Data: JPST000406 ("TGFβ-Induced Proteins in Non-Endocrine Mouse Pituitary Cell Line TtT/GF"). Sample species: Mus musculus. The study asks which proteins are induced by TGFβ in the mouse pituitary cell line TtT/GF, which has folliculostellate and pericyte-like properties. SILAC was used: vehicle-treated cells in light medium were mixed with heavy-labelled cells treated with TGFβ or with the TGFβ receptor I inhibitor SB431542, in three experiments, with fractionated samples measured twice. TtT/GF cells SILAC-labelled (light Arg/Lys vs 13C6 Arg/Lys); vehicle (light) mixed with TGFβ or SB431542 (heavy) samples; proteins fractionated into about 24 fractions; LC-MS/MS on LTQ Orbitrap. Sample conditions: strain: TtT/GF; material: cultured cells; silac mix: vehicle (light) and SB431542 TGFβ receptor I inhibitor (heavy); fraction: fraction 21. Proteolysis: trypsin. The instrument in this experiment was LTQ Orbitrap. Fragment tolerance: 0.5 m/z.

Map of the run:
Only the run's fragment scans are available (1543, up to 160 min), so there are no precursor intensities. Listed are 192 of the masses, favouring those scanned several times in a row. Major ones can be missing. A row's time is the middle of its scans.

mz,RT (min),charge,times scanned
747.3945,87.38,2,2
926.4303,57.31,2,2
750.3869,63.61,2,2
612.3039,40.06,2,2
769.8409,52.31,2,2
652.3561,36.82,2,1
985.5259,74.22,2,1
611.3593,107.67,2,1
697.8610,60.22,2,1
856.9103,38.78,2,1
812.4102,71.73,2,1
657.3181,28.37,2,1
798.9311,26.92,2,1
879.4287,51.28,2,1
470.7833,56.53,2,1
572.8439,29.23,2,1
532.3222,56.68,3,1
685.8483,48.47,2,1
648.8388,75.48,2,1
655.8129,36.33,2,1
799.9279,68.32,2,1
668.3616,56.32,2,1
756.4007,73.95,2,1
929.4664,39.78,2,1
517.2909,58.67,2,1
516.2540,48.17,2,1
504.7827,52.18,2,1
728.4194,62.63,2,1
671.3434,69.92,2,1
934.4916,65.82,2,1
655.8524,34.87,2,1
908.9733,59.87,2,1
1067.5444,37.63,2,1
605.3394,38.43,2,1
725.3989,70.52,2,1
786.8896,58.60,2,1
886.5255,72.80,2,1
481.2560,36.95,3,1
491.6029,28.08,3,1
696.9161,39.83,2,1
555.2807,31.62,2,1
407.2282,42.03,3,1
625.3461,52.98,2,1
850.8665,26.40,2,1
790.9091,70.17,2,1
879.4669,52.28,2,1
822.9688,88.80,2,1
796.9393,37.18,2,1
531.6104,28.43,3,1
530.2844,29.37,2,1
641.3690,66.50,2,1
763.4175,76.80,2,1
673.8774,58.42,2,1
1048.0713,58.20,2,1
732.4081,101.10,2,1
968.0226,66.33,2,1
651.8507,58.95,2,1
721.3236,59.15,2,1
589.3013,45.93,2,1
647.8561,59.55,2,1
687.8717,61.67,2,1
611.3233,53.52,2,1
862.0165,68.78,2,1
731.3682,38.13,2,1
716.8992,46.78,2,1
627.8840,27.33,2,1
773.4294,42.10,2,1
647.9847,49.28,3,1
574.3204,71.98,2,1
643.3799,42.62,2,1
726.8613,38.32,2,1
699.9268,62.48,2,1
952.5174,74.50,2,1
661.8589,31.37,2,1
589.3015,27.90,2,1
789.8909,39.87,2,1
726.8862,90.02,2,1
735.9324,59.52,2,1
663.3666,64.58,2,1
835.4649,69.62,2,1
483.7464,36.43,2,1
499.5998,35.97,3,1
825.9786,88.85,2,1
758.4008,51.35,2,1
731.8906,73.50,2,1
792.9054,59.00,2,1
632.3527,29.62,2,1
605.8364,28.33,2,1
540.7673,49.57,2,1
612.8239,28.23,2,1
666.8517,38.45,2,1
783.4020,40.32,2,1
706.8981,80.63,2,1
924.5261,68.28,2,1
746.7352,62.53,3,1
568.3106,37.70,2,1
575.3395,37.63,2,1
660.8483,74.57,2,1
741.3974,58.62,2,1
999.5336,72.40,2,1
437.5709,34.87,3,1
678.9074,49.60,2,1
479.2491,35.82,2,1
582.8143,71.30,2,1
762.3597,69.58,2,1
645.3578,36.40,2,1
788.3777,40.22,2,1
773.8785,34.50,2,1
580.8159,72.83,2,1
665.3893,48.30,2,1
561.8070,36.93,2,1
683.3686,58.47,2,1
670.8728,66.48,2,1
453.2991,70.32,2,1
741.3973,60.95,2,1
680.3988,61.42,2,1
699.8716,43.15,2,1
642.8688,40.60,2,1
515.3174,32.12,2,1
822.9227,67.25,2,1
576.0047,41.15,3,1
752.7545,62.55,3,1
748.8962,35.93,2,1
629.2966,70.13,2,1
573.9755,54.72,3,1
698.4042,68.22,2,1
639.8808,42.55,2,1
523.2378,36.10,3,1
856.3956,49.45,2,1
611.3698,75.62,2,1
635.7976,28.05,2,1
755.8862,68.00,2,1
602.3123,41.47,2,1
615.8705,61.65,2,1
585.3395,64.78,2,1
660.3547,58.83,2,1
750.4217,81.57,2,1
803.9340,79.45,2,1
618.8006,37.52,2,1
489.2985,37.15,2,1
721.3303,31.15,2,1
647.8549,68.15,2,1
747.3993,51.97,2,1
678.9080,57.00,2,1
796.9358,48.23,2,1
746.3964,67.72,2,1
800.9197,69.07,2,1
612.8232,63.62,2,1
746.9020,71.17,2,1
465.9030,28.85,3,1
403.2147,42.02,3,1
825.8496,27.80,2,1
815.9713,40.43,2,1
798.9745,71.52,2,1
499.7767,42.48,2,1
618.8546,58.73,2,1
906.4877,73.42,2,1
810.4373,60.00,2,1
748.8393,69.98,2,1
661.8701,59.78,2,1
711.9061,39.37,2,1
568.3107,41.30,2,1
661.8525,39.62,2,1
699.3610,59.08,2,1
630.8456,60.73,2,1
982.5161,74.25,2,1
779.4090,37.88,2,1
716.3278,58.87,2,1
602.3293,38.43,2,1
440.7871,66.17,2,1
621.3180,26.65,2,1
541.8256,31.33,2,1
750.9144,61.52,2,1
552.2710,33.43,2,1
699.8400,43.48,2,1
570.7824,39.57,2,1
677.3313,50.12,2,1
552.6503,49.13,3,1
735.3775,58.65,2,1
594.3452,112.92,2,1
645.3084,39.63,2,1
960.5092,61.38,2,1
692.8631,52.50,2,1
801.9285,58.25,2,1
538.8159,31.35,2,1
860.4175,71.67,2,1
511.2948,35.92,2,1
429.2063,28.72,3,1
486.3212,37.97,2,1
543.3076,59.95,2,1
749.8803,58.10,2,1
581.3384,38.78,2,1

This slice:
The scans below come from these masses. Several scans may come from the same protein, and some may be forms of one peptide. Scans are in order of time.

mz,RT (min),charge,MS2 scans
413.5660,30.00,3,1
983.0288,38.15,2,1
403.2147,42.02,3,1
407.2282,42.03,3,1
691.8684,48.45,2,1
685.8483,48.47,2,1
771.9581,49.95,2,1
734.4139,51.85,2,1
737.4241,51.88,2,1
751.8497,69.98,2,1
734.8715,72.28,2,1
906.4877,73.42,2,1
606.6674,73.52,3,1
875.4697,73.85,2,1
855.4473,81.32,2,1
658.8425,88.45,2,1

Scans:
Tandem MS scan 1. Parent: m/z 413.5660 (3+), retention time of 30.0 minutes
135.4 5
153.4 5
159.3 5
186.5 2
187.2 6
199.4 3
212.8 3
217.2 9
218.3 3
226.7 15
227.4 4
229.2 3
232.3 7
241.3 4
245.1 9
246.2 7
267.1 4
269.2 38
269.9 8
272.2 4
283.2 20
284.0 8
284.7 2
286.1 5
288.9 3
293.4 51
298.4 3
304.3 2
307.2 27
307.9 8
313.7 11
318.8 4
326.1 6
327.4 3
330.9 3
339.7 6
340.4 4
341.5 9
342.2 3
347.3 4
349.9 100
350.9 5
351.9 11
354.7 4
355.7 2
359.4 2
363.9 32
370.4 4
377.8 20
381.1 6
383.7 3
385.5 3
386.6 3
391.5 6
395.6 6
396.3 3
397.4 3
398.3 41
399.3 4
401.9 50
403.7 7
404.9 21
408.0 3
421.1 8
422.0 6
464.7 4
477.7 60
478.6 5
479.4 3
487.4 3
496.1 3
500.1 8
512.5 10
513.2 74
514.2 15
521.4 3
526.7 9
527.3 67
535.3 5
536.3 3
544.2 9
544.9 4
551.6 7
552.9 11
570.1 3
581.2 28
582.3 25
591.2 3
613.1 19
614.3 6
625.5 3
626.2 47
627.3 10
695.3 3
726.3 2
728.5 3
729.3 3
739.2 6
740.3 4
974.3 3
Proposed sequence: HK(+6)PMLIDMNK(+6) - 99%
What each peak is: {"267.1": "y(2)", "272.2": "b(2)", "307.2": "b(5)++", "313.7": "y(5)++", "363.9": "b(6)++", "398.3": "y(3)", "399.3": "y(3) iso1", "421.1": "b(7)++", "477.7": "b(8)-H2O++", "500.1": "b(4)", "513.2": "y(4)", "514.2": "y(4) iso1", "544.2": "b(9)++", "613.1": "b(5)", "614.3": "b(5) iso1", "626.2": "y(5)", "627.3": "y(5) iso1", "726.3": "b(6)", "739.2": "y(6)"}

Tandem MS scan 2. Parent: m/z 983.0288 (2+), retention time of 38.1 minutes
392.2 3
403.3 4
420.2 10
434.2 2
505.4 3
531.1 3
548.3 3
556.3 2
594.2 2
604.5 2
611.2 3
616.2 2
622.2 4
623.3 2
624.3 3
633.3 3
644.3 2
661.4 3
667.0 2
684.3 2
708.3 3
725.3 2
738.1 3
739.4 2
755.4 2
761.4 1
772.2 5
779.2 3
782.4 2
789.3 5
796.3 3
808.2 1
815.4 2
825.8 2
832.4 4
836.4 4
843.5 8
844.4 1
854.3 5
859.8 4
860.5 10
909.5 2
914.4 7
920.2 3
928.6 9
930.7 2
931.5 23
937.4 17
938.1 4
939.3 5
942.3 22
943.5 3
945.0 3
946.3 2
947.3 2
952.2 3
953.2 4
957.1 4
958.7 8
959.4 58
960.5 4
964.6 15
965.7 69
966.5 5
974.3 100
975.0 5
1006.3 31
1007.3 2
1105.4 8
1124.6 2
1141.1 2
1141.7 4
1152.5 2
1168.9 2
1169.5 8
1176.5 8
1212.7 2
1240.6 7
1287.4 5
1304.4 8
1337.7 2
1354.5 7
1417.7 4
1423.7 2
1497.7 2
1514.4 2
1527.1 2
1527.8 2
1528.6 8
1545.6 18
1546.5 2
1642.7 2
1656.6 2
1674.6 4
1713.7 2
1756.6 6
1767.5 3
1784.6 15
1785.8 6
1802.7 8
Proposed sequence: R(+6)QEQIQAVPIANC(cam)QAAR(+6) - 99%
What each peak is: {"420.2": "b(3)", "531.1": "b(4)-NH3", "548.3": "b(4)", "611.2": "y(5)", "633.3": "a(5)", "661.4": "b(5)", "708.3": "y(6)-NH3", "772.2": "b(6)-NH3", "779.2": "y(7)-NH3", "789.3": "b(6)", "796.3": "y(7)", "832.4": "a(7)", "843.5": "b(7)-NH3", "844.4": "b(7)-NH3 iso1", "860.5": "b(7)", "931.5": "a(8)", "942.3": "b(8)-NH3", "943.5": "b(8)-NH3 iso1", "959.4": "b(8)", "960.5": "b(8) iso1", "974.3": "precursor-H2O++", "1006.3": "y(9)", "1007.3": "y(9) iso1", "1105.4": "y(10)", "1152.5": "b(10)-NH3", "1169.5": "b(10)", "1176.5": "y(11)", "1240.6": "b(11)", "1287.4": "y(12)-NH3", "1304.4": "y(12)", "1354.5": "b(12)", "1417.7": "y(13)", "1528.6": "y(14)-NH3", "1545.6": "y(14)", "1546.5": "y(14) iso1", "1642.7": "b(14)", "1674.6": "y(15)", "1784.6": "b(16)", "1802.7": "y(16)"}

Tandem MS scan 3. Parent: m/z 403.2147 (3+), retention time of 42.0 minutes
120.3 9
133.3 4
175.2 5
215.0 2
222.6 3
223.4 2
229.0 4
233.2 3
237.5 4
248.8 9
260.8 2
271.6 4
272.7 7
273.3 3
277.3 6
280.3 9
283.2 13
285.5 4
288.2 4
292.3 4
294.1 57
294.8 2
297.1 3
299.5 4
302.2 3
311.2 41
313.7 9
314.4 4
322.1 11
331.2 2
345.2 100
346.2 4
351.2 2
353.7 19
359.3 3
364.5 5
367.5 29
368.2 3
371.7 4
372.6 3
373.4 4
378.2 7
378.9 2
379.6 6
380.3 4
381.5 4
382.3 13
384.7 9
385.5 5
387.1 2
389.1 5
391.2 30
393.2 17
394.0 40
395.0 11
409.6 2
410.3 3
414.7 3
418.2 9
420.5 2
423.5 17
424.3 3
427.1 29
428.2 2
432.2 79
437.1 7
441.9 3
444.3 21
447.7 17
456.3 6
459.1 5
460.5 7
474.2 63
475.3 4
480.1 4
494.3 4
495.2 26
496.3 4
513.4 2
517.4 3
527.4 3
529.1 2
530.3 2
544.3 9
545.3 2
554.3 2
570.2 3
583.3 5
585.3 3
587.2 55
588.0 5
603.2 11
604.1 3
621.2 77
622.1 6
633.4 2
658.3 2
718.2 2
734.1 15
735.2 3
Proposed sequence: KGQLC(cam)FEGLR - 99%
What each peak is: {"288.2": "y(2)", "294.1": "b(5)++", "311.2": "y(5)++", "345.2": "y(3)", "367.5": "b(6)++", "382.3": "y(6)-H2O++", "391.2": "y(6)++", "427.1": "b(4)", "428.2": "b(4) iso1", "432.2": "b(7)++", "447.7": "y(7)++", "474.2": "y(4)", "475.3": "y(4) iso1", "587.2": "b(5)", "588.0": "b(5) iso1", "621.2": "y(5)", "622.1": "y(5) iso1", "734.1": "b(6)", "735.2": "b(6) iso1"}

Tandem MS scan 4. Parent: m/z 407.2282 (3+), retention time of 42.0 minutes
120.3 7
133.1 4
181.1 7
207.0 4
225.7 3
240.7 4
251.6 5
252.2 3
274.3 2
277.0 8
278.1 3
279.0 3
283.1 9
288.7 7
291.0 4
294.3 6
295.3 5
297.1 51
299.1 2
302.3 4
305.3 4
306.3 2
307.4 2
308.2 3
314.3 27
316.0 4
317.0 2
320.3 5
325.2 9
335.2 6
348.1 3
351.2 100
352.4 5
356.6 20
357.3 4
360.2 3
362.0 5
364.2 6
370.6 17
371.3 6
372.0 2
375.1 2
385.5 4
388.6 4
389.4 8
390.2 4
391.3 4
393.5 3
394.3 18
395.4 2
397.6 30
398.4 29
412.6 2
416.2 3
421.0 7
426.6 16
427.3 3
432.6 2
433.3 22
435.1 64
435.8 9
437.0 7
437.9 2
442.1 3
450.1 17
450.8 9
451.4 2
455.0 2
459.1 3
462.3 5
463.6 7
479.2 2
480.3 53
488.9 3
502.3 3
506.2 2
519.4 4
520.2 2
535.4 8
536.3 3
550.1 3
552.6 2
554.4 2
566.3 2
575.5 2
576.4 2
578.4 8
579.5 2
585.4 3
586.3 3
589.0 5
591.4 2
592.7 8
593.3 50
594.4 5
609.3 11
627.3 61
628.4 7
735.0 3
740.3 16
Proposed sequence: K(+6)GQLC(cam)FEGLR(+6) - 99%
What each peak is: {"181.1": "y(1)", "294.3": "y(2)", "297.1": "b(5)++", "314.3": "y(5)++", "351.2": "y(3)", "352.4": "y(3) iso1", "370.6": "b(6)++", "394.3": "y(6)++", "433.3": "b(4)", "435.1": "b(7)++", "450.8": "y(7)++", "480.3": "y(4)", "593.3": "b(5)", "594.4": "b(5) iso1", "609.3": "y(5)-H2O", "627.3": "y(5)", "628.4": "y(5) iso1", "740.3": "b(6)"}

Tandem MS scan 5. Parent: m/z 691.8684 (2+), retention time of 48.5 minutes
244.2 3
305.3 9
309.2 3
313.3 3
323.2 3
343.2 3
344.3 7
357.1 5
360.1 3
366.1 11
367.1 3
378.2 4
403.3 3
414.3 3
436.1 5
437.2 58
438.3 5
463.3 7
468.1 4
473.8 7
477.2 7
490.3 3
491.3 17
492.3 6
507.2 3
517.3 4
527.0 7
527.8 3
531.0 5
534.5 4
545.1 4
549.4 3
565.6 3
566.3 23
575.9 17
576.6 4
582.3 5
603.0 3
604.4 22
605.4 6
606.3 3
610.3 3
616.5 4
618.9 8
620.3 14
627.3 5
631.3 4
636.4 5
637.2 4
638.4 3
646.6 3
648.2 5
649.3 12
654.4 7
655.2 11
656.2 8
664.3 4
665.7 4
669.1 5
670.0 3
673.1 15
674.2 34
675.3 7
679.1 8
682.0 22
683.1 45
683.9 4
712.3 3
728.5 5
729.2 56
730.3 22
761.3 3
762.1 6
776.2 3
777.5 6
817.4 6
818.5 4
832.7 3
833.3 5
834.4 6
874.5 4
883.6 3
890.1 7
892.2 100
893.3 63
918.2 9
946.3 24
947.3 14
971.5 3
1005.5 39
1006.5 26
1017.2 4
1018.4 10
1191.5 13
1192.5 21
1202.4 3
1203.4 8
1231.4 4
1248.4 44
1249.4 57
Proposed sequence: K(+6)GWLYYEAGQR(+6) - 99%
What each peak is: {"309.2": "y(2)", "360.1": "b(3)-H2O", "366.1": "y(3)", "367.1": "y(3) iso1", "378.2": "b(3)", "437.2": "y(4)", "438.3": "y(4) iso1", "463.3": "a(4)", "491.3": "b(4)", "492.3": "b(4) iso1", "566.3": "y(5)", "654.4": "b(5)", "683.1": "precursor-H2O++", "712.3": "y(6)-NH3", "729.2": "y(6)", "730.3": "y(6) iso1", "817.4": "b(6)", "818.5": "b(6) iso1", "892.2": "y(7)", "893.3": "y(7) iso1", "946.3": "b(7)", "947.3": "b(7) iso1", "1005.5": "y(8)", "1006.5": "y(8) iso1", "1191.5": "y(9)", "1202.4": "b(10)", "1248.4": "y(10)"}

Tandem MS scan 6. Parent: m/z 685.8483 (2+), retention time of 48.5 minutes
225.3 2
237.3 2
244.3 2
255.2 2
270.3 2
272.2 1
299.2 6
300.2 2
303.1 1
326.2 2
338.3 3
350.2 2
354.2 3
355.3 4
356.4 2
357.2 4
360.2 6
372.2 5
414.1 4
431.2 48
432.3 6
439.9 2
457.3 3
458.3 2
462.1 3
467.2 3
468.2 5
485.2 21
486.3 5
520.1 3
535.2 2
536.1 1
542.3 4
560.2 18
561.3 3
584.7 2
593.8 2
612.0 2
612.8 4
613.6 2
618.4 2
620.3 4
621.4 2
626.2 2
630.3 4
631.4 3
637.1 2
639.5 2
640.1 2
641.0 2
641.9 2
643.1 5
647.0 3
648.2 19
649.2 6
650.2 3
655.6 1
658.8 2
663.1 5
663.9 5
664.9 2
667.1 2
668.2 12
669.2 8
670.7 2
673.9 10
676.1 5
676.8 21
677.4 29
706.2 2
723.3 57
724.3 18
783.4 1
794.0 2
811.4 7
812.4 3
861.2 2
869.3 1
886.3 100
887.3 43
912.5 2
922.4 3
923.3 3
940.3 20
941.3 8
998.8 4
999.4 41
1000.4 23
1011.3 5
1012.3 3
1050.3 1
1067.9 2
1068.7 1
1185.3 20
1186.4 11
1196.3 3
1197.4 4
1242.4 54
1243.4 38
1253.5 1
Proposed sequence: KGWLYYEAGQR - 99%
What each peak is: {"354.2": "b(3)-H2O", "360.2": "y(3)", "372.2": "b(3)", "414.1": "y(4)-NH3", "431.2": "y(4)", "432.3": "y(4) iso1", "457.3": "a(4)", "467.2": "b(4)-H2O", "468.2": "b(4)-NH3", "485.2": "b(4)", "486.3": "b(4) iso1", "542.3": "y(5)-H2O", "560.2": "y(5)", "561.3": "y(5) iso1", "620.3": "a(5)", "630.3": "b(5)-H2O", "648.2": "b(5)", "649.2": "b(5) iso1", "676.8": "precursor-H2O++", "723.3": "y(6)", "724.3": "y(6) iso1", "811.4": "b(6)", "812.4": "b(6) iso1", "886.3": "y(7)", "887.3": "y(7) iso1", "922.4": "b(7)-H2O", "923.3": "b(7)-NH3", "940.3": "b(7)", "941.3": "b(7) iso1", "999.4": "y(8)", "1000.4": "y(8) iso1", "1011.3": "b(8)", "1012.3": "b(8) iso1", "1185.3": "y(9)", "1186.4": "y(9) iso1", "1242.4": "y(10)", "1243.4": "y(10) iso1"}

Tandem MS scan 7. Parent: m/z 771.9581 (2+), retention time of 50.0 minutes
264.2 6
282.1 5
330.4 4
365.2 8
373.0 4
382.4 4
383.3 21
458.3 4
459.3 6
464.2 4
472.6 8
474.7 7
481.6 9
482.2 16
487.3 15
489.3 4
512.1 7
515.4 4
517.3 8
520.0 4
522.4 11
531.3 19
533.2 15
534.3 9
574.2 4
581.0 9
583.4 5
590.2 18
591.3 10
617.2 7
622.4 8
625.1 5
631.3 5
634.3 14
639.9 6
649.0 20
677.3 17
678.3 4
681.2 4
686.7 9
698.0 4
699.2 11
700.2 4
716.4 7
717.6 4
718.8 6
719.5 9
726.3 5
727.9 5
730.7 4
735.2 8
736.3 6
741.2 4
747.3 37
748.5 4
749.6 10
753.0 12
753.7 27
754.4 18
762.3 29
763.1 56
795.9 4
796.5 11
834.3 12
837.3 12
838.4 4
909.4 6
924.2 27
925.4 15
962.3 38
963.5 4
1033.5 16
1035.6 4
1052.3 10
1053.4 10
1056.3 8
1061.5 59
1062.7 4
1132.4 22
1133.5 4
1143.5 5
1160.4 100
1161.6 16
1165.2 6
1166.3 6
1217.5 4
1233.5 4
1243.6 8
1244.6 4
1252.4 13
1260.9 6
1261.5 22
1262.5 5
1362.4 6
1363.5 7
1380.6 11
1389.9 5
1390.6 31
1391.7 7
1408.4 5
Proposed sequence: R(+6)QPVFISQVVTEK(+6) - 99%
What each peak is: {"282.1": "y(2)", "383.3": "y(3)", "481.6": "b(8)++", "482.2": "y(4)", "487.3": "b(4)", "531.3": "b(9)++", "581.0": "y(5) or b(10)++", "617.2": "b(5)-NH3", "634.3": "b(5)", "747.3": "b(6)", "748.5": "b(6) iso1", "763.1": "precursor-H2O++", "834.3": "b(7)", "909.4": "y(8)", "962.3": "b(8)", "963.5": "b(8) iso1", "1056.3": "y(9)", "1061.5": "b(9)", "1143.5": "b(10)-NH3", "1160.4": "b(10)", "1161.6": "b(10) iso1", "1243.6": "b(11)-H2O", "1252.4": "y(11)", "1261.5": "b(11)", "1262.5": "b(11) iso1", "1363.5": "y(12)-NH3", "1380.6": "y(12)", "1390.6": "b(12)", "1391.7": "b(12) iso1"}

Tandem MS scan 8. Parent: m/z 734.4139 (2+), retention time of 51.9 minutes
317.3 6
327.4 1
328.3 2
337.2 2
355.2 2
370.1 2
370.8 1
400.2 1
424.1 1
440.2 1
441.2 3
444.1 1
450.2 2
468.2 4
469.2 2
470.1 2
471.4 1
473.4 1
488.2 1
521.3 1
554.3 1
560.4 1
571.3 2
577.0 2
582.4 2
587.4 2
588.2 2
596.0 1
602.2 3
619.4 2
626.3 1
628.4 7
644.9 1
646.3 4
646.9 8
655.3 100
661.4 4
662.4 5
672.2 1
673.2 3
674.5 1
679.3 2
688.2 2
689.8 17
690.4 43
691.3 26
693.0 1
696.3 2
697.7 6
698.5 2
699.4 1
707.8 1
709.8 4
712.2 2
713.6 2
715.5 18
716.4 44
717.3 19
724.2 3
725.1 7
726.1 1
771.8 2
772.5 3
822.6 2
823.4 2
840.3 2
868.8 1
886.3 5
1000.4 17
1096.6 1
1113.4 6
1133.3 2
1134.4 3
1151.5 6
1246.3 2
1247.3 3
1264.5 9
Proposed sequence: SAPVINNGSPTILGK - 99%
What each peak is: {"468.2": "b(5)", "628.4": "y(6)", "655.3": "y(13)++", "715.5": "y(7)", "772.5": "y(8)", "840.3": "b(9)", "886.3": "y(9)", "1000.4": "y(10)", "1113.4": "y(11)", "1134.4": "b(12)-NH3", "1151.5": "b(12)", "1264.5": "b(13)"}

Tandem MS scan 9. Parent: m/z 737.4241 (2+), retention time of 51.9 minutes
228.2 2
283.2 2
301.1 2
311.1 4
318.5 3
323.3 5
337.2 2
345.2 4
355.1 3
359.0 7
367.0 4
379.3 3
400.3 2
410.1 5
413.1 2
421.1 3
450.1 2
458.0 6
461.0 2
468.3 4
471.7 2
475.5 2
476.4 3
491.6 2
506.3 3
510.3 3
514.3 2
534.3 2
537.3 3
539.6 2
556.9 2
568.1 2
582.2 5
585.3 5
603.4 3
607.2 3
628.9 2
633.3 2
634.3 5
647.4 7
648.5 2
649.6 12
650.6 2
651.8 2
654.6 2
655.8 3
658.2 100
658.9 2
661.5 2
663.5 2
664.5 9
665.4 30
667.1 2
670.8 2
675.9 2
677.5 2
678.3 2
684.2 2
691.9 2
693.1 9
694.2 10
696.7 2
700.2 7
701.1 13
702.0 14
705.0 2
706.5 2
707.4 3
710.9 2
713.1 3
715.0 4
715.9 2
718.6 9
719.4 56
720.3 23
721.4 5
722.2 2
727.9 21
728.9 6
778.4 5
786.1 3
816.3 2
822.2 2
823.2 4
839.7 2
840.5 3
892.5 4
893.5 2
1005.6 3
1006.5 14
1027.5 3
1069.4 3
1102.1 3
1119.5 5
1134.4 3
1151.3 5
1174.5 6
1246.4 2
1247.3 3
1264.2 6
Relative to scan 8, this peptide measures about 6.02 Da heavier. Recurring here: scan 8's b(5). Shifted by that mass: that scan's y(6) to 634.3, y(8) to 778.4, y(9) to 892.5, y(10) to 1006.5, y(11) to 1119.5.
Proposed sequence: SAPVINNGSPTILGK(+6) - 99%
What each peak is: {"355.1": "b(4)", "450.1": "b(5)-H2O", "468.3": "b(5)", "537.3": "y(5)", "582.2": "b(6)", "634.3": "y(6)", "649.6": "y(13)-H2O++", "658.2": "y(13)++", "694.2": "y(14)++", "778.4": "y(8)", "823.2": "b(9)-NH3", "892.5": "y(9)", "893.5": "y(9) iso1", "1006.5": "y(10)", "1119.5": "y(11)"}

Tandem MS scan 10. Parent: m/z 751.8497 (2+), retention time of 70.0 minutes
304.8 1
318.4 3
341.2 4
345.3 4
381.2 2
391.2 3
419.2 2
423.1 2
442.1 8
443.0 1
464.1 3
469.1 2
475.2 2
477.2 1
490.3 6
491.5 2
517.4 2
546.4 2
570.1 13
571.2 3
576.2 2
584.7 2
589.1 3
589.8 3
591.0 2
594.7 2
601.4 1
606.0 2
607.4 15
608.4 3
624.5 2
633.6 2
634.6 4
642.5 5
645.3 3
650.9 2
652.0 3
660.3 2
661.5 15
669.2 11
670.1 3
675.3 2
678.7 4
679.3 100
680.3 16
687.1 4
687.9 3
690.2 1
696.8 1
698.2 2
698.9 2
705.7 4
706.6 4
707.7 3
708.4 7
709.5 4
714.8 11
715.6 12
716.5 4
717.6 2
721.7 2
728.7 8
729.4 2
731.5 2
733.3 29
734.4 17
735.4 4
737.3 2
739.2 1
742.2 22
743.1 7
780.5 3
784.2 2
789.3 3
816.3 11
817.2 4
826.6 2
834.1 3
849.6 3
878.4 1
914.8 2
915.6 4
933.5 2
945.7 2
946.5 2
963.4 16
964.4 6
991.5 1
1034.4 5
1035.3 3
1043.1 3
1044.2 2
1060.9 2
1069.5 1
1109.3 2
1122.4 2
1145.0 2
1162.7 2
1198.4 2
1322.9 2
Proposed sequence: M(ox)SAYAFFVQTC(cam)R(+6) - 99%
What each peak is: {"341.2": "y(2)", "442.1": "y(3)", "443.0": "y(3) iso1", "570.1": "y(4)", "571.2": "y(4) iso1", "669.2": "y(5)", "670.1": "y(5) iso1", "687.1": "b(6)", "816.3": "y(6)", "817.2": "y(6) iso1", "933.5": "b(8)", "963.4": "y(7)", "964.4": "y(7) iso1", "1034.4": "y(8)", "1035.3": "y(8) iso1"}

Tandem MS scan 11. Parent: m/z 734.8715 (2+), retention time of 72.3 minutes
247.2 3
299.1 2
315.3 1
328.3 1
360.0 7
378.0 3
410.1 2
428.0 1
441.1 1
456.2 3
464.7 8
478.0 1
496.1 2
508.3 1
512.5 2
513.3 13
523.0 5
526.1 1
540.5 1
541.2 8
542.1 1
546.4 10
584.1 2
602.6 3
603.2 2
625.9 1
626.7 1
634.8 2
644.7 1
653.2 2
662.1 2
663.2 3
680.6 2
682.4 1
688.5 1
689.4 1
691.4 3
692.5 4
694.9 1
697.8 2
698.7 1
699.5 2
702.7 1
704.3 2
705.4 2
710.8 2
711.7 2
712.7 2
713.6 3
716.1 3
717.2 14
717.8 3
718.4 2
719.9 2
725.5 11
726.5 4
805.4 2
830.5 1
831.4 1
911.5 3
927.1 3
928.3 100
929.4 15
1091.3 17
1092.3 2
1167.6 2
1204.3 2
Proposed sequence: YTLYPNNFQFR(+6) - 99%
What each peak is: {"360.0": "b(3)-H2O", "378.0": "b(3)", "456.2": "y(3)", "464.7": "y(7)++", "513.3": "a(4)", "523.0": "b(4)-H2O", "541.2": "b(4)", "542.1": "b(4) iso1", "546.4": "y(8)++", "602.6": "y(9)++", "653.2": "y(10)++", "717.2": "y(5)", "725.5": "precursor-H2O++", "928.3": "y(7)", "929.4": "y(7) iso1", "1091.3": "y(8)", "1092.3": "y(8) iso1", "1204.3": "y(9)"}

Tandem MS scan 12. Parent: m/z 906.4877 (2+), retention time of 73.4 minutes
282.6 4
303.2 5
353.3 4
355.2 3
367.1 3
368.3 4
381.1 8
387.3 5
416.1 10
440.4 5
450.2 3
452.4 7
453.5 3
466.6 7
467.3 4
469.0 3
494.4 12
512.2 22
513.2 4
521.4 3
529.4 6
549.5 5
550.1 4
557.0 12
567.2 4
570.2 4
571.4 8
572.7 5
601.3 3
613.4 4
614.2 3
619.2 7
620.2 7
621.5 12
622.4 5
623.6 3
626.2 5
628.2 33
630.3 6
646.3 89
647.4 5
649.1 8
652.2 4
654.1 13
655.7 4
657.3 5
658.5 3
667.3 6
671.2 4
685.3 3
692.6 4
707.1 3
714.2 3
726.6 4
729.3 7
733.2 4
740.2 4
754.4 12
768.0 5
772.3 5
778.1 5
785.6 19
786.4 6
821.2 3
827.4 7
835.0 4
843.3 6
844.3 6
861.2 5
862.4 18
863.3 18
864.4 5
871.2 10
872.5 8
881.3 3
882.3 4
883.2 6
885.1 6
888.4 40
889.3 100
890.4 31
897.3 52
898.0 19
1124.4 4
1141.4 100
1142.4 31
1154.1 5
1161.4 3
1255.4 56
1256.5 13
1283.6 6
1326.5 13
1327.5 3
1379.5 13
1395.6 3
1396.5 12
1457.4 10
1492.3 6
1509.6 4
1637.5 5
Proposed sequence: QLIMANPQMQQLIQR - 98%
What each peak is: {"355.2": "b(3)", "416.1": "y(3)", "469.0": "b(4)-NH3", "512.2": "y(4)-NH3", "513.2": "y(4)-NH3 iso1", "557.0": "b(5)", "571.4": "y(9)++", "628.2": "y(10)++", "654.1": "b(6)-NH3", "657.3": "y(5)", "671.2": "b(6)", "785.6": "y(13)++ or y(6)", "897.3": "precursor-H2O++", "1124.4": "y(9)-NH3", "1141.4": "y(9)", "1142.4": "y(9) iso1", "1255.4": "y(10)", "1256.5": "y(10) iso1", "1283.6": "b(11)", "1326.5": "y(11)", "1327.5": "y(11) iso1", "1379.5": "b(12)-NH3", "1396.5": "b(12)", "1457.4": "y(12)", "1509.6": "b(13)"}

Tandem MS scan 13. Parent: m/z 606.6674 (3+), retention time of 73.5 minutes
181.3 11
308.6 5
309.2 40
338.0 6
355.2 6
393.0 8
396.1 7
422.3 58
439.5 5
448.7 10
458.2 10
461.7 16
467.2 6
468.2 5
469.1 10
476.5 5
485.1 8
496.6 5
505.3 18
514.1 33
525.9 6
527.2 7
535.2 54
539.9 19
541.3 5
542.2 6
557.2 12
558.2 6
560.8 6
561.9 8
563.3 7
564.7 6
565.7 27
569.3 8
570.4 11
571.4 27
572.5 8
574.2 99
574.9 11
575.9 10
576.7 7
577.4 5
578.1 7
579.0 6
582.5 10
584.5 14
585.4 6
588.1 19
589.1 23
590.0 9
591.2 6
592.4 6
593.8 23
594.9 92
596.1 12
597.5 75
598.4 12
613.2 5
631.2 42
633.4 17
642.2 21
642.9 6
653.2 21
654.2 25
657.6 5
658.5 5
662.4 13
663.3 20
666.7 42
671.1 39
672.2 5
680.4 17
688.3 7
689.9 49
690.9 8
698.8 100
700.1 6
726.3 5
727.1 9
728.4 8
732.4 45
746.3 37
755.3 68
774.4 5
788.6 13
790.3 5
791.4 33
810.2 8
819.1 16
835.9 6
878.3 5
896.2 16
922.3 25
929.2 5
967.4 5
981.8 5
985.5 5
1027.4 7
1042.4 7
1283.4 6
Relative to scan 12, the neutral mass is about 6.02 Da heavier. Shared peaks include scan 12's b(3), b(5) and b(6). Shifted by that mass, divided by the ion's charge: scan 12's y(3) to 422.3, y(5) to 663.3, y(9)++ to 574.2, y(10)++ to 631.2.
Proposed sequence: QLIMANPQMQQLIQR(+6) - 99%
What each peak is: {"181.3": "y(1)", "309.2": "y(2)", "355.2": "b(3)", "422.3": "y(3)", "448.7": "b(8)++", "458.2": "a(4)", "461.7": "y(7)++", "505.3": "b(9)-H2O++", "514.1": "b(9)++", "525.9": "y(8)++", "535.2": "y(4)", "557.2": "b(5)", "574.2": "y(9)++", "631.2": "y(10)++", "633.4": "b(11)-H2O++", "642.2": "b(11)++", "653.2": "b(6)-H2O", "654.2": "b(6)-NH3", "663.3": "y(5)", "666.7": "y(11)++", "671.1": "b(6)", "672.2": "b(6) iso1", "689.9": "b(12)-H2O++", "698.8": "b(12)++", "732.4": "y(12)++", "746.3": "b(13)-H2O++", "755.3": "b(13)++", "774.4": "y(6)-NH3", "791.4": "y(6)", "922.3": "y(7)", "1027.4": "b(9)"}

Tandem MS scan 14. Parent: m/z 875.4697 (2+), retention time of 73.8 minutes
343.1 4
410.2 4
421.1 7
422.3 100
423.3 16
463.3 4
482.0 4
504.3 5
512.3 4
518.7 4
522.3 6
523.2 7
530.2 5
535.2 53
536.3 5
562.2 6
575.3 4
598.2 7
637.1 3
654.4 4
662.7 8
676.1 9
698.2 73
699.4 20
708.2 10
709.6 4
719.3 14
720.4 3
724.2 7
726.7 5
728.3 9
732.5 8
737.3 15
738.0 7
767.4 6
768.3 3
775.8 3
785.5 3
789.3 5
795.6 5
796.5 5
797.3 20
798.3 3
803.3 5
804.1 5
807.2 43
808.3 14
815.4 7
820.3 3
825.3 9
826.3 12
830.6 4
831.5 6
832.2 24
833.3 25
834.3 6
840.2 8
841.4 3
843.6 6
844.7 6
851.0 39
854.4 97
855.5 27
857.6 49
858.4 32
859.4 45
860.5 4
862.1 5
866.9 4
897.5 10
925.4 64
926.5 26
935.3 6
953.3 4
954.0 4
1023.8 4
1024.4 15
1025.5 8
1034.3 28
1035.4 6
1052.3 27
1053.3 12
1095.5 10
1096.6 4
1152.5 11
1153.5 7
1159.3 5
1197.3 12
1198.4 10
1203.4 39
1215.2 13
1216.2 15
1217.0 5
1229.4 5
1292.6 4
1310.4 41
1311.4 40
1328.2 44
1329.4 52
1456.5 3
Proposed sequence: YLYGTGAVAGVYLPGSR(+6) - 99%
What each peak is: {"422.3": "y(4)", "423.3": "y(4) iso1", "535.2": "y(5)", "536.3": "y(5) iso1", "598.2": "b(5)", "637.1": "b(6)-H2O", "698.2": "y(6)", "699.4": "y(6) iso1", "708.2": "b(7)-H2O", "728.3": "y(15)-H2O++", "737.3": "y(15)++", "797.3": "y(7)", "798.3": "y(7) iso1", "807.2": "b(8)-H2O", "808.3": "b(8)-H2O iso1", "825.3": "b(8)", "854.4": "y(8)", "855.5": "y(8) iso1", "925.4": "y(9)", "926.5": "y(9) iso1", "935.3": "b(10)-H2O", "953.3": "b(10)", "1024.4": "y(10)", "1025.5": "y(10) iso1", "1034.3": "b(11)-H2O", "1035.4": "b(11)-H2O iso1", "1052.3": "b(11)", "1053.3": "b(11) iso1", "1095.5": "y(11)", "1096.6": "y(11) iso1", "1152.5": "y(12)", "1153.5": "y(12) iso1", "1292.6": "y(14)-H2O", "1310.4": "y(14)", "1311.4": "y(14) iso1"}

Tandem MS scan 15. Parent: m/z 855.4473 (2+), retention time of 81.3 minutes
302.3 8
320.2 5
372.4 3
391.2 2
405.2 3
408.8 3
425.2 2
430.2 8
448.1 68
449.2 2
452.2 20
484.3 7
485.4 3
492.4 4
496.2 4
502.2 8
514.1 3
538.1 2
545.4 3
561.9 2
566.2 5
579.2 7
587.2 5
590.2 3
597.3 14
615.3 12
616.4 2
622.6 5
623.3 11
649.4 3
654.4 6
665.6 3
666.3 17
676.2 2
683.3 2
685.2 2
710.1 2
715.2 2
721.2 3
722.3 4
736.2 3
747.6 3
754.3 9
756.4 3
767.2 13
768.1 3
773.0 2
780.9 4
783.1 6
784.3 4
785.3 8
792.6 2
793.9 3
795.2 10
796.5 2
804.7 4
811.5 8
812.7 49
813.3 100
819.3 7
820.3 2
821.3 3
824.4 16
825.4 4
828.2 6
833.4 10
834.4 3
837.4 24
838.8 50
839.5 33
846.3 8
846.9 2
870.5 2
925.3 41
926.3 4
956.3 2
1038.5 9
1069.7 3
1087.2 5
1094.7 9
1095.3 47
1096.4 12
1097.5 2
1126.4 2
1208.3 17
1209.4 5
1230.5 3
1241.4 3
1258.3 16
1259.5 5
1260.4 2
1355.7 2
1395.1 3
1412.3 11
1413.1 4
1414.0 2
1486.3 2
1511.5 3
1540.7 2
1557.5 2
Proposed sequence: TPVGFIGLGNMGNPMAK(+6) - 99%
What each peak is: {"452.2": "y(4)", "502.2": "b(5)", "566.2": "y(5)", "587.2": "a(6)", "597.3": "b(6)-H2O", "615.3": "b(6)", "616.4": "b(6) iso1", "623.3": "y(6)", "736.2": "y(7)-H2O", "754.3": "y(7)", "767.2": "b(8)-H2O", "768.1": "b(8)-H2O iso1", "785.3": "b(8)", "824.4": "b(9)-H2O", "825.4": "b(9)-H2O iso1", "925.3": "y(9)", "926.3": "y(9) iso1", "956.3": "b(10)", "1038.5": "y(10)", "1095.3": "y(11)", "1096.4": "y(11) iso1", "1126.4": "b(12)-H2O", "1208.3": "y(12)", "1209.4": "y(12) iso1", "1241.4": "b(13)-NH3", "1258.3": "b(13)", "1259.5": "b(13) iso1", "1412.3": "y(14)", "1540.7": "b(16)-NH3"}

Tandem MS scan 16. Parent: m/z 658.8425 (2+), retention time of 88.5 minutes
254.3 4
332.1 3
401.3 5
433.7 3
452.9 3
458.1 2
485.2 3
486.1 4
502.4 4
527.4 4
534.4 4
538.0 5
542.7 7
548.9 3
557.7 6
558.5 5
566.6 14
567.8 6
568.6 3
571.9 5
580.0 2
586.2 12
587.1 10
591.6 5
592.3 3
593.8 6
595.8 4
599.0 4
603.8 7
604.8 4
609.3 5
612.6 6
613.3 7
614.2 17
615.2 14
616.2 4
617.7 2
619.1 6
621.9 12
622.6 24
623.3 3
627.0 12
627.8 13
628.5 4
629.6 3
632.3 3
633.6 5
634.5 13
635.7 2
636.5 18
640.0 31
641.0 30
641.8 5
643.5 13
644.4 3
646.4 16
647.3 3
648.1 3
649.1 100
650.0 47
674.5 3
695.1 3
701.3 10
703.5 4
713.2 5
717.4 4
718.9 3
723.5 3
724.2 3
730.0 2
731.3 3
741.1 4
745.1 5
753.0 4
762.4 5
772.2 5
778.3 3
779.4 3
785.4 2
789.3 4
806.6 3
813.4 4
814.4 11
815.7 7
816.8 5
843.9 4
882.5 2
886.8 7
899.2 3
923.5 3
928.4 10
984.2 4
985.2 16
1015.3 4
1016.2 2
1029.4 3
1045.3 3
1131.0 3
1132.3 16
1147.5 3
Proposed sequence: SPFGNLNWFTK(+6) - 99%
What each peak is: {"332.1": "b(3)", "485.2": "b(5)-H2O", "486.1": "b(5)-NH3", "566.6": "y(9)++", "701.3": "y(5)", "713.2": "b(7)-NH3", "814.4": "y(6)", "928.4": "y(7)", "985.2": "y(8)", "1045.3": "b(9)-H2O", "1132.3": "y(9)", "1147.5": "b(10)-NH3"}

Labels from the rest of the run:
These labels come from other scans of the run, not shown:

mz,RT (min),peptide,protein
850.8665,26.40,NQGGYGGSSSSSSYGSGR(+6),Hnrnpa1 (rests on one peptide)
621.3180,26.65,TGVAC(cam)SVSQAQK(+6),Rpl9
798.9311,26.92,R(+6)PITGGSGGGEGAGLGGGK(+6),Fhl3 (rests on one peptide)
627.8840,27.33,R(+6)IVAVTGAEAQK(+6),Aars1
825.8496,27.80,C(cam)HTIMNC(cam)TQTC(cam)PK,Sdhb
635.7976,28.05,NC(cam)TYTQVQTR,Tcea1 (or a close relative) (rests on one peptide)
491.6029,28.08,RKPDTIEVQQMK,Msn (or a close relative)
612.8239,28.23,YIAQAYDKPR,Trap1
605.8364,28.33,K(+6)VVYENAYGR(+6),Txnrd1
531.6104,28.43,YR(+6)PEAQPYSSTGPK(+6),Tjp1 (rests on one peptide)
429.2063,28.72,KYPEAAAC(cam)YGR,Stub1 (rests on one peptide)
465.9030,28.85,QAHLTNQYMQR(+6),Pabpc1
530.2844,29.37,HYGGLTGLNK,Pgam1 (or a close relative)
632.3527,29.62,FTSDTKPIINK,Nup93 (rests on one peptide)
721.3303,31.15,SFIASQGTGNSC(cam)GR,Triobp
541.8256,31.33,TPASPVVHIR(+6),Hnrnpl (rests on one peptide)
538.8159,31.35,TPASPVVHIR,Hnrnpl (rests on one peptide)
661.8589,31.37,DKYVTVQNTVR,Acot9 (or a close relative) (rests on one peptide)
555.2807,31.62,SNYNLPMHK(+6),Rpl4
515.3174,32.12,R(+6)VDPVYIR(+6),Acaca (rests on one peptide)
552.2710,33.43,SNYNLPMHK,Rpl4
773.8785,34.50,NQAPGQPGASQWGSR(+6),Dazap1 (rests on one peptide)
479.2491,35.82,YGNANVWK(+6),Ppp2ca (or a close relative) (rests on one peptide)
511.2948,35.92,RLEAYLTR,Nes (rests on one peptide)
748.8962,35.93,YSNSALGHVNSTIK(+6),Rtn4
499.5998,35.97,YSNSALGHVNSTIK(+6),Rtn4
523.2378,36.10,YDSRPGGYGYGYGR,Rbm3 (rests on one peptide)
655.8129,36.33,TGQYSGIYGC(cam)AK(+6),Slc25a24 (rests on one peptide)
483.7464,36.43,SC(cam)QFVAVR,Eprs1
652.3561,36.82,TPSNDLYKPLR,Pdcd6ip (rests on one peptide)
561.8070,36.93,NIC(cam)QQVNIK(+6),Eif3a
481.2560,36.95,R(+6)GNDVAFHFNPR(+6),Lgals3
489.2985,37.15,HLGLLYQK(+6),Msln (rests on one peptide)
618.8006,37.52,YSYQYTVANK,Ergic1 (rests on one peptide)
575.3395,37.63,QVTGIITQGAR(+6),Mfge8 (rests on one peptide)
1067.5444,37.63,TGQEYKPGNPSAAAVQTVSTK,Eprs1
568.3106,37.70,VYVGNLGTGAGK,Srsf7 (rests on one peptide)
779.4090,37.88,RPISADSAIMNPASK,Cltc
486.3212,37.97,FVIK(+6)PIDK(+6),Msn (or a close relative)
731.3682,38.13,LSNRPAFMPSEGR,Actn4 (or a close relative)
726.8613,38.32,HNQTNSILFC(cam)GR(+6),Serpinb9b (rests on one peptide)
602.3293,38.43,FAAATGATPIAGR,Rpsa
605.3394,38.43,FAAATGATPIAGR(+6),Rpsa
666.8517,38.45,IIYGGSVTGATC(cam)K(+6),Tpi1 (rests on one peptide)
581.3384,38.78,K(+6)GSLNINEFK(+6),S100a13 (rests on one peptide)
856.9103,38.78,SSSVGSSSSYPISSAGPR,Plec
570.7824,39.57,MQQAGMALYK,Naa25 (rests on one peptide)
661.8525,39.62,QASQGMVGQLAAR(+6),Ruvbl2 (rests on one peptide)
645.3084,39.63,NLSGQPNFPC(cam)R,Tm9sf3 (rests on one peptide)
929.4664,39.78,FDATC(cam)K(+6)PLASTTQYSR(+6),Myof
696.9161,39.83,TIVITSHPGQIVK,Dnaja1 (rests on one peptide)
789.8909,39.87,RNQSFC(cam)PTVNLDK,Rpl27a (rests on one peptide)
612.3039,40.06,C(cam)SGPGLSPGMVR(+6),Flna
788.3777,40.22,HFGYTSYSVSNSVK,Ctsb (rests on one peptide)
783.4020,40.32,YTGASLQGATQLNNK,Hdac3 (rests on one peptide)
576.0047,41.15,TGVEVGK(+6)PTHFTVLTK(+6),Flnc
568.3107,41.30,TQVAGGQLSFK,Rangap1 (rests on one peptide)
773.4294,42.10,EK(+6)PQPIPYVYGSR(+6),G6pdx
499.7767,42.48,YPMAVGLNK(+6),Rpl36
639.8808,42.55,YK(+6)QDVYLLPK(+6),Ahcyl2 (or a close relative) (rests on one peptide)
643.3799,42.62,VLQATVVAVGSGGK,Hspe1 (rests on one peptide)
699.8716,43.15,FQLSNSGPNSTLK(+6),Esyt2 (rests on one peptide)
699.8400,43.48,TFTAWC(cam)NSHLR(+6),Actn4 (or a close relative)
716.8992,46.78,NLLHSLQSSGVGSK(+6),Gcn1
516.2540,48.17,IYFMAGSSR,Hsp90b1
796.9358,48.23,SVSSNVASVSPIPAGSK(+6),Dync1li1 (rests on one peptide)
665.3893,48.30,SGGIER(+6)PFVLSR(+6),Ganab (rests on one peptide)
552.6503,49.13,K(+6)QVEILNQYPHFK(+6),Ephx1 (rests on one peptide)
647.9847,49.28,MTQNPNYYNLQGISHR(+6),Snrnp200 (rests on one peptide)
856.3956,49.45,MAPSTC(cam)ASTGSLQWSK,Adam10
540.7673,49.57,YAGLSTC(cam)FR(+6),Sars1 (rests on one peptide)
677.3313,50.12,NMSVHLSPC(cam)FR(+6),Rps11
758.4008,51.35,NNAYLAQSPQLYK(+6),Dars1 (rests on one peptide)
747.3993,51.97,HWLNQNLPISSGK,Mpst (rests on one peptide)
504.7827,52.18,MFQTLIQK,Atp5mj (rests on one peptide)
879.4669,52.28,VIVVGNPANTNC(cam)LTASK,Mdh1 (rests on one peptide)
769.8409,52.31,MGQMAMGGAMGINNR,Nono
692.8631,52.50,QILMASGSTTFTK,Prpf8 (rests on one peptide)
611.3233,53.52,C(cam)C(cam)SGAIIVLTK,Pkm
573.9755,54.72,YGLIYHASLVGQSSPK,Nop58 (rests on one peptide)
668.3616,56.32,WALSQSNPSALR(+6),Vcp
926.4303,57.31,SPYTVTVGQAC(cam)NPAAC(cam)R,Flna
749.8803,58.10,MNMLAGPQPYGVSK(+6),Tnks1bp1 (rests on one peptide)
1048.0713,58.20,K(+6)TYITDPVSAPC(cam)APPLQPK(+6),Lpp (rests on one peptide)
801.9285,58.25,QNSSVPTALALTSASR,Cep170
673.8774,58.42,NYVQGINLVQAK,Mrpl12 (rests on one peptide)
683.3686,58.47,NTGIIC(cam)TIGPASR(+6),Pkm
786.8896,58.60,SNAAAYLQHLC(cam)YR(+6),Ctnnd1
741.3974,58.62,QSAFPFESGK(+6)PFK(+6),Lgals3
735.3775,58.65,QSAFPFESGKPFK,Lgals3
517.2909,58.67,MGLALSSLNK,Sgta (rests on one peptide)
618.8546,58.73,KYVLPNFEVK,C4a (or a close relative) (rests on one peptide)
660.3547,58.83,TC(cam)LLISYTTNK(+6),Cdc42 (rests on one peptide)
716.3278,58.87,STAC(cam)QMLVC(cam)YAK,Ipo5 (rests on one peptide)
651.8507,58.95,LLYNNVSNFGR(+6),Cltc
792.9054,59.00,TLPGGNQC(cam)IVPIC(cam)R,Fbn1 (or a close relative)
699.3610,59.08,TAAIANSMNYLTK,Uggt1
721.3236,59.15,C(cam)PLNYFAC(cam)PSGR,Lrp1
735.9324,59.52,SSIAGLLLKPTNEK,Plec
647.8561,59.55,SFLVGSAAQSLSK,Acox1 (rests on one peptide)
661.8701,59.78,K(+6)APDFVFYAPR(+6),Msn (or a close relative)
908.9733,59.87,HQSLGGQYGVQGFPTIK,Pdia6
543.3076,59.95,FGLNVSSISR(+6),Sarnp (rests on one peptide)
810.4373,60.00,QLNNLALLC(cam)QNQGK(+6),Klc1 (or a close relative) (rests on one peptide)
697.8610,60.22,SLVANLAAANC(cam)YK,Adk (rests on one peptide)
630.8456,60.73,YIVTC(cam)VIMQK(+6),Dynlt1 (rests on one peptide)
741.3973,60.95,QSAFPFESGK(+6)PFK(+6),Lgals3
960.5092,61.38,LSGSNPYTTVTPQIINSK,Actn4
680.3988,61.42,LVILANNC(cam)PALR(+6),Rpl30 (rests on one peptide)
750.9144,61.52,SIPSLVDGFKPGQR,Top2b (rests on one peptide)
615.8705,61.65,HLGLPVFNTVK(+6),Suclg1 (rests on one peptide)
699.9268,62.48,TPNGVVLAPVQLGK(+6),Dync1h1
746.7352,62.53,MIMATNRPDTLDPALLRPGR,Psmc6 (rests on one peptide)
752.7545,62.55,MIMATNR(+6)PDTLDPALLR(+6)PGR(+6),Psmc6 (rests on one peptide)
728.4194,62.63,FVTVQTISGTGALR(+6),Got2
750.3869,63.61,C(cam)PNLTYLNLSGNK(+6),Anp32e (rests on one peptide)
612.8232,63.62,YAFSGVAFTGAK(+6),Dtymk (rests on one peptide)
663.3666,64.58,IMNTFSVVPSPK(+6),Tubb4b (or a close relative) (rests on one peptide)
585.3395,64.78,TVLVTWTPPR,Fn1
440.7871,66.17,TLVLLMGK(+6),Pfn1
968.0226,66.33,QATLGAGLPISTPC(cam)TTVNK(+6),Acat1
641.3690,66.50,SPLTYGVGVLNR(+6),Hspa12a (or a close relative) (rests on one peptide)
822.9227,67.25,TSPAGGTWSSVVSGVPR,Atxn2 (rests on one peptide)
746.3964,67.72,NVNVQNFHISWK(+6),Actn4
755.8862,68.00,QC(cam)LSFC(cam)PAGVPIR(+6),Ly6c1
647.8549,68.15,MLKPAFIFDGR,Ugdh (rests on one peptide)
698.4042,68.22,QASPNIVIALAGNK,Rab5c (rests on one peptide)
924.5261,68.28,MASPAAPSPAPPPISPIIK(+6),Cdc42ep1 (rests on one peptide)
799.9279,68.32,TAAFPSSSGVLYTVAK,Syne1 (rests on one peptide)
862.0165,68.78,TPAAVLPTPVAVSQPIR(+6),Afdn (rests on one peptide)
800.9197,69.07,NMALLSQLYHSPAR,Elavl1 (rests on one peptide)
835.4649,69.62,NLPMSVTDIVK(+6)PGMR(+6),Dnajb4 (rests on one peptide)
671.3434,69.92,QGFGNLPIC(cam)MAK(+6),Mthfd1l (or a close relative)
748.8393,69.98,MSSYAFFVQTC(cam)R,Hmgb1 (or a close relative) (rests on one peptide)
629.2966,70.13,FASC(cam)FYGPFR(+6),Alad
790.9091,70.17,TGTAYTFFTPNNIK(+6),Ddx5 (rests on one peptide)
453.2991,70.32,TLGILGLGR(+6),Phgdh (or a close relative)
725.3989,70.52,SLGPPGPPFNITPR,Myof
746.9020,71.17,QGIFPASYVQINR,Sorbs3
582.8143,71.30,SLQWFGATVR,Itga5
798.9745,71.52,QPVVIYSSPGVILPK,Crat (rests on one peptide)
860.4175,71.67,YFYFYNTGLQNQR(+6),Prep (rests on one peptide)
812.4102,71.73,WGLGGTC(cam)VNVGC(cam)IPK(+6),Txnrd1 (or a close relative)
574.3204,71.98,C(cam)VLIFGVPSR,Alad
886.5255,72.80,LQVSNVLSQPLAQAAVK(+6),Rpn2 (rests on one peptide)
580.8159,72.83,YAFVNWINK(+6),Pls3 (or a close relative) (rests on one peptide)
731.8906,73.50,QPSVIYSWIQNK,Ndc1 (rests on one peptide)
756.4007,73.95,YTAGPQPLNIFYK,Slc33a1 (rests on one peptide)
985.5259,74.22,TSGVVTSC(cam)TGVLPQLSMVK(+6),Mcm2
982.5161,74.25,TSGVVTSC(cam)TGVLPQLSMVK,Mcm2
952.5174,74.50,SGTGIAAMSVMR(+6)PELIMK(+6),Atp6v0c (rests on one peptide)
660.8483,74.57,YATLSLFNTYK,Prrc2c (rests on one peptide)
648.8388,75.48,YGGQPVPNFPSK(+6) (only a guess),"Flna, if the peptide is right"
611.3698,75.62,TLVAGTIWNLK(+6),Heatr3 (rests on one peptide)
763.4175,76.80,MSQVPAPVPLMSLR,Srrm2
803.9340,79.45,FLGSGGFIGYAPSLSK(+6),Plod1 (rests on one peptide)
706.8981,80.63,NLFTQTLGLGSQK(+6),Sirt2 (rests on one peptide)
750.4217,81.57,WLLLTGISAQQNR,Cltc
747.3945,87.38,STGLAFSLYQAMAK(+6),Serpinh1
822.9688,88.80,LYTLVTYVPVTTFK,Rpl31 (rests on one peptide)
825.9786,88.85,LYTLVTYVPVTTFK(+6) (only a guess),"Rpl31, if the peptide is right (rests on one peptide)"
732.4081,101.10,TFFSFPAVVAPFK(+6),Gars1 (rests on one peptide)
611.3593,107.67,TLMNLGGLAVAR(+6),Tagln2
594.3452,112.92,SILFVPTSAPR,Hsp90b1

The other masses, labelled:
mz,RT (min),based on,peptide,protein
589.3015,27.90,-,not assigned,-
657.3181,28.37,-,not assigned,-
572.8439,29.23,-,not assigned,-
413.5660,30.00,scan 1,HK(+6)PMLIDMNK(+6),Plec
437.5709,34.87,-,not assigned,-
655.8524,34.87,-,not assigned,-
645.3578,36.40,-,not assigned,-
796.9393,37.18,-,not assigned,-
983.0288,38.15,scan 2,R(+6)QEQIQAVPIANC(cam)QAAR(+6),Plec
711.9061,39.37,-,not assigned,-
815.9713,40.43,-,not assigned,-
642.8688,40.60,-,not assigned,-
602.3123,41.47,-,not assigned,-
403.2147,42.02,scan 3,KGQLC(cam)FEGLR,Plec
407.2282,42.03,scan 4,K(+6)GQLC(cam)FEGLR(+6),Plec
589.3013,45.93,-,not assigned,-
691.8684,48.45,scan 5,K(+6)GWLYYEAGQR(+6),Plec
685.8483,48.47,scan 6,KGWLYYEAGQR,Plec
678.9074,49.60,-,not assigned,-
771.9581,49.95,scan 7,R(+6)QPVFISQVVTEK(+6),Sec31a
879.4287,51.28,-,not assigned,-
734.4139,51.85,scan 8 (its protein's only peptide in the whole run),SAPVINNGSPTILGK,Mta1 (rests on one peptide)
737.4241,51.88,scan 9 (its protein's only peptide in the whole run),SAPVINNGSPTILGK(+6),Mta1 (rests on one peptide)
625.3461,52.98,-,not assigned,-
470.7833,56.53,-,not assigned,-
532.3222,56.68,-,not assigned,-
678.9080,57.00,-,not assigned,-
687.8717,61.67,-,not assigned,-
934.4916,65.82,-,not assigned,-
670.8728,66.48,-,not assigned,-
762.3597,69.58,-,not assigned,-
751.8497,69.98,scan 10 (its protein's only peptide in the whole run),M(ox)SAYAFFVQTC(cam)R(+6),Hmgb3 (rests on one peptide)
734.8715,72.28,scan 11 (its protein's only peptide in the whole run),YTLYPNNFQFR(+6),Hexa (rests on one peptide)
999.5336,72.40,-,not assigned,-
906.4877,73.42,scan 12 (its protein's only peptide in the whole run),QLIMANPQMQQLIQR,Ubqln2 (or a close relative) (rests on one peptide)
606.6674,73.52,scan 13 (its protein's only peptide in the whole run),QLIMANPQMQQLIQR(+6),Ubqln2 (or a close relative) (rests on one peptide)
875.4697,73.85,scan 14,YLYGTGAVAGVYLPGSR(+6),Plec
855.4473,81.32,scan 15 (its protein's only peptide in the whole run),TPVGFIGLGNMGNPMAK(+6),Hibadh (rests on one peptide)
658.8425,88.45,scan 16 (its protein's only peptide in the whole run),SPFGNLNWFTK(+6),Ano6 (rests on one peptide)
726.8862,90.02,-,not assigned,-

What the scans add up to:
- Scans 1, 2, 3, 4, 5, 6 and 14: 5 peptides of Plectin (Plec, Q9QXS1). These scans cover residues 348-357, 1374-1390, 3113-3122, 3829-3845 and 4520-4530 of its 4691 residues.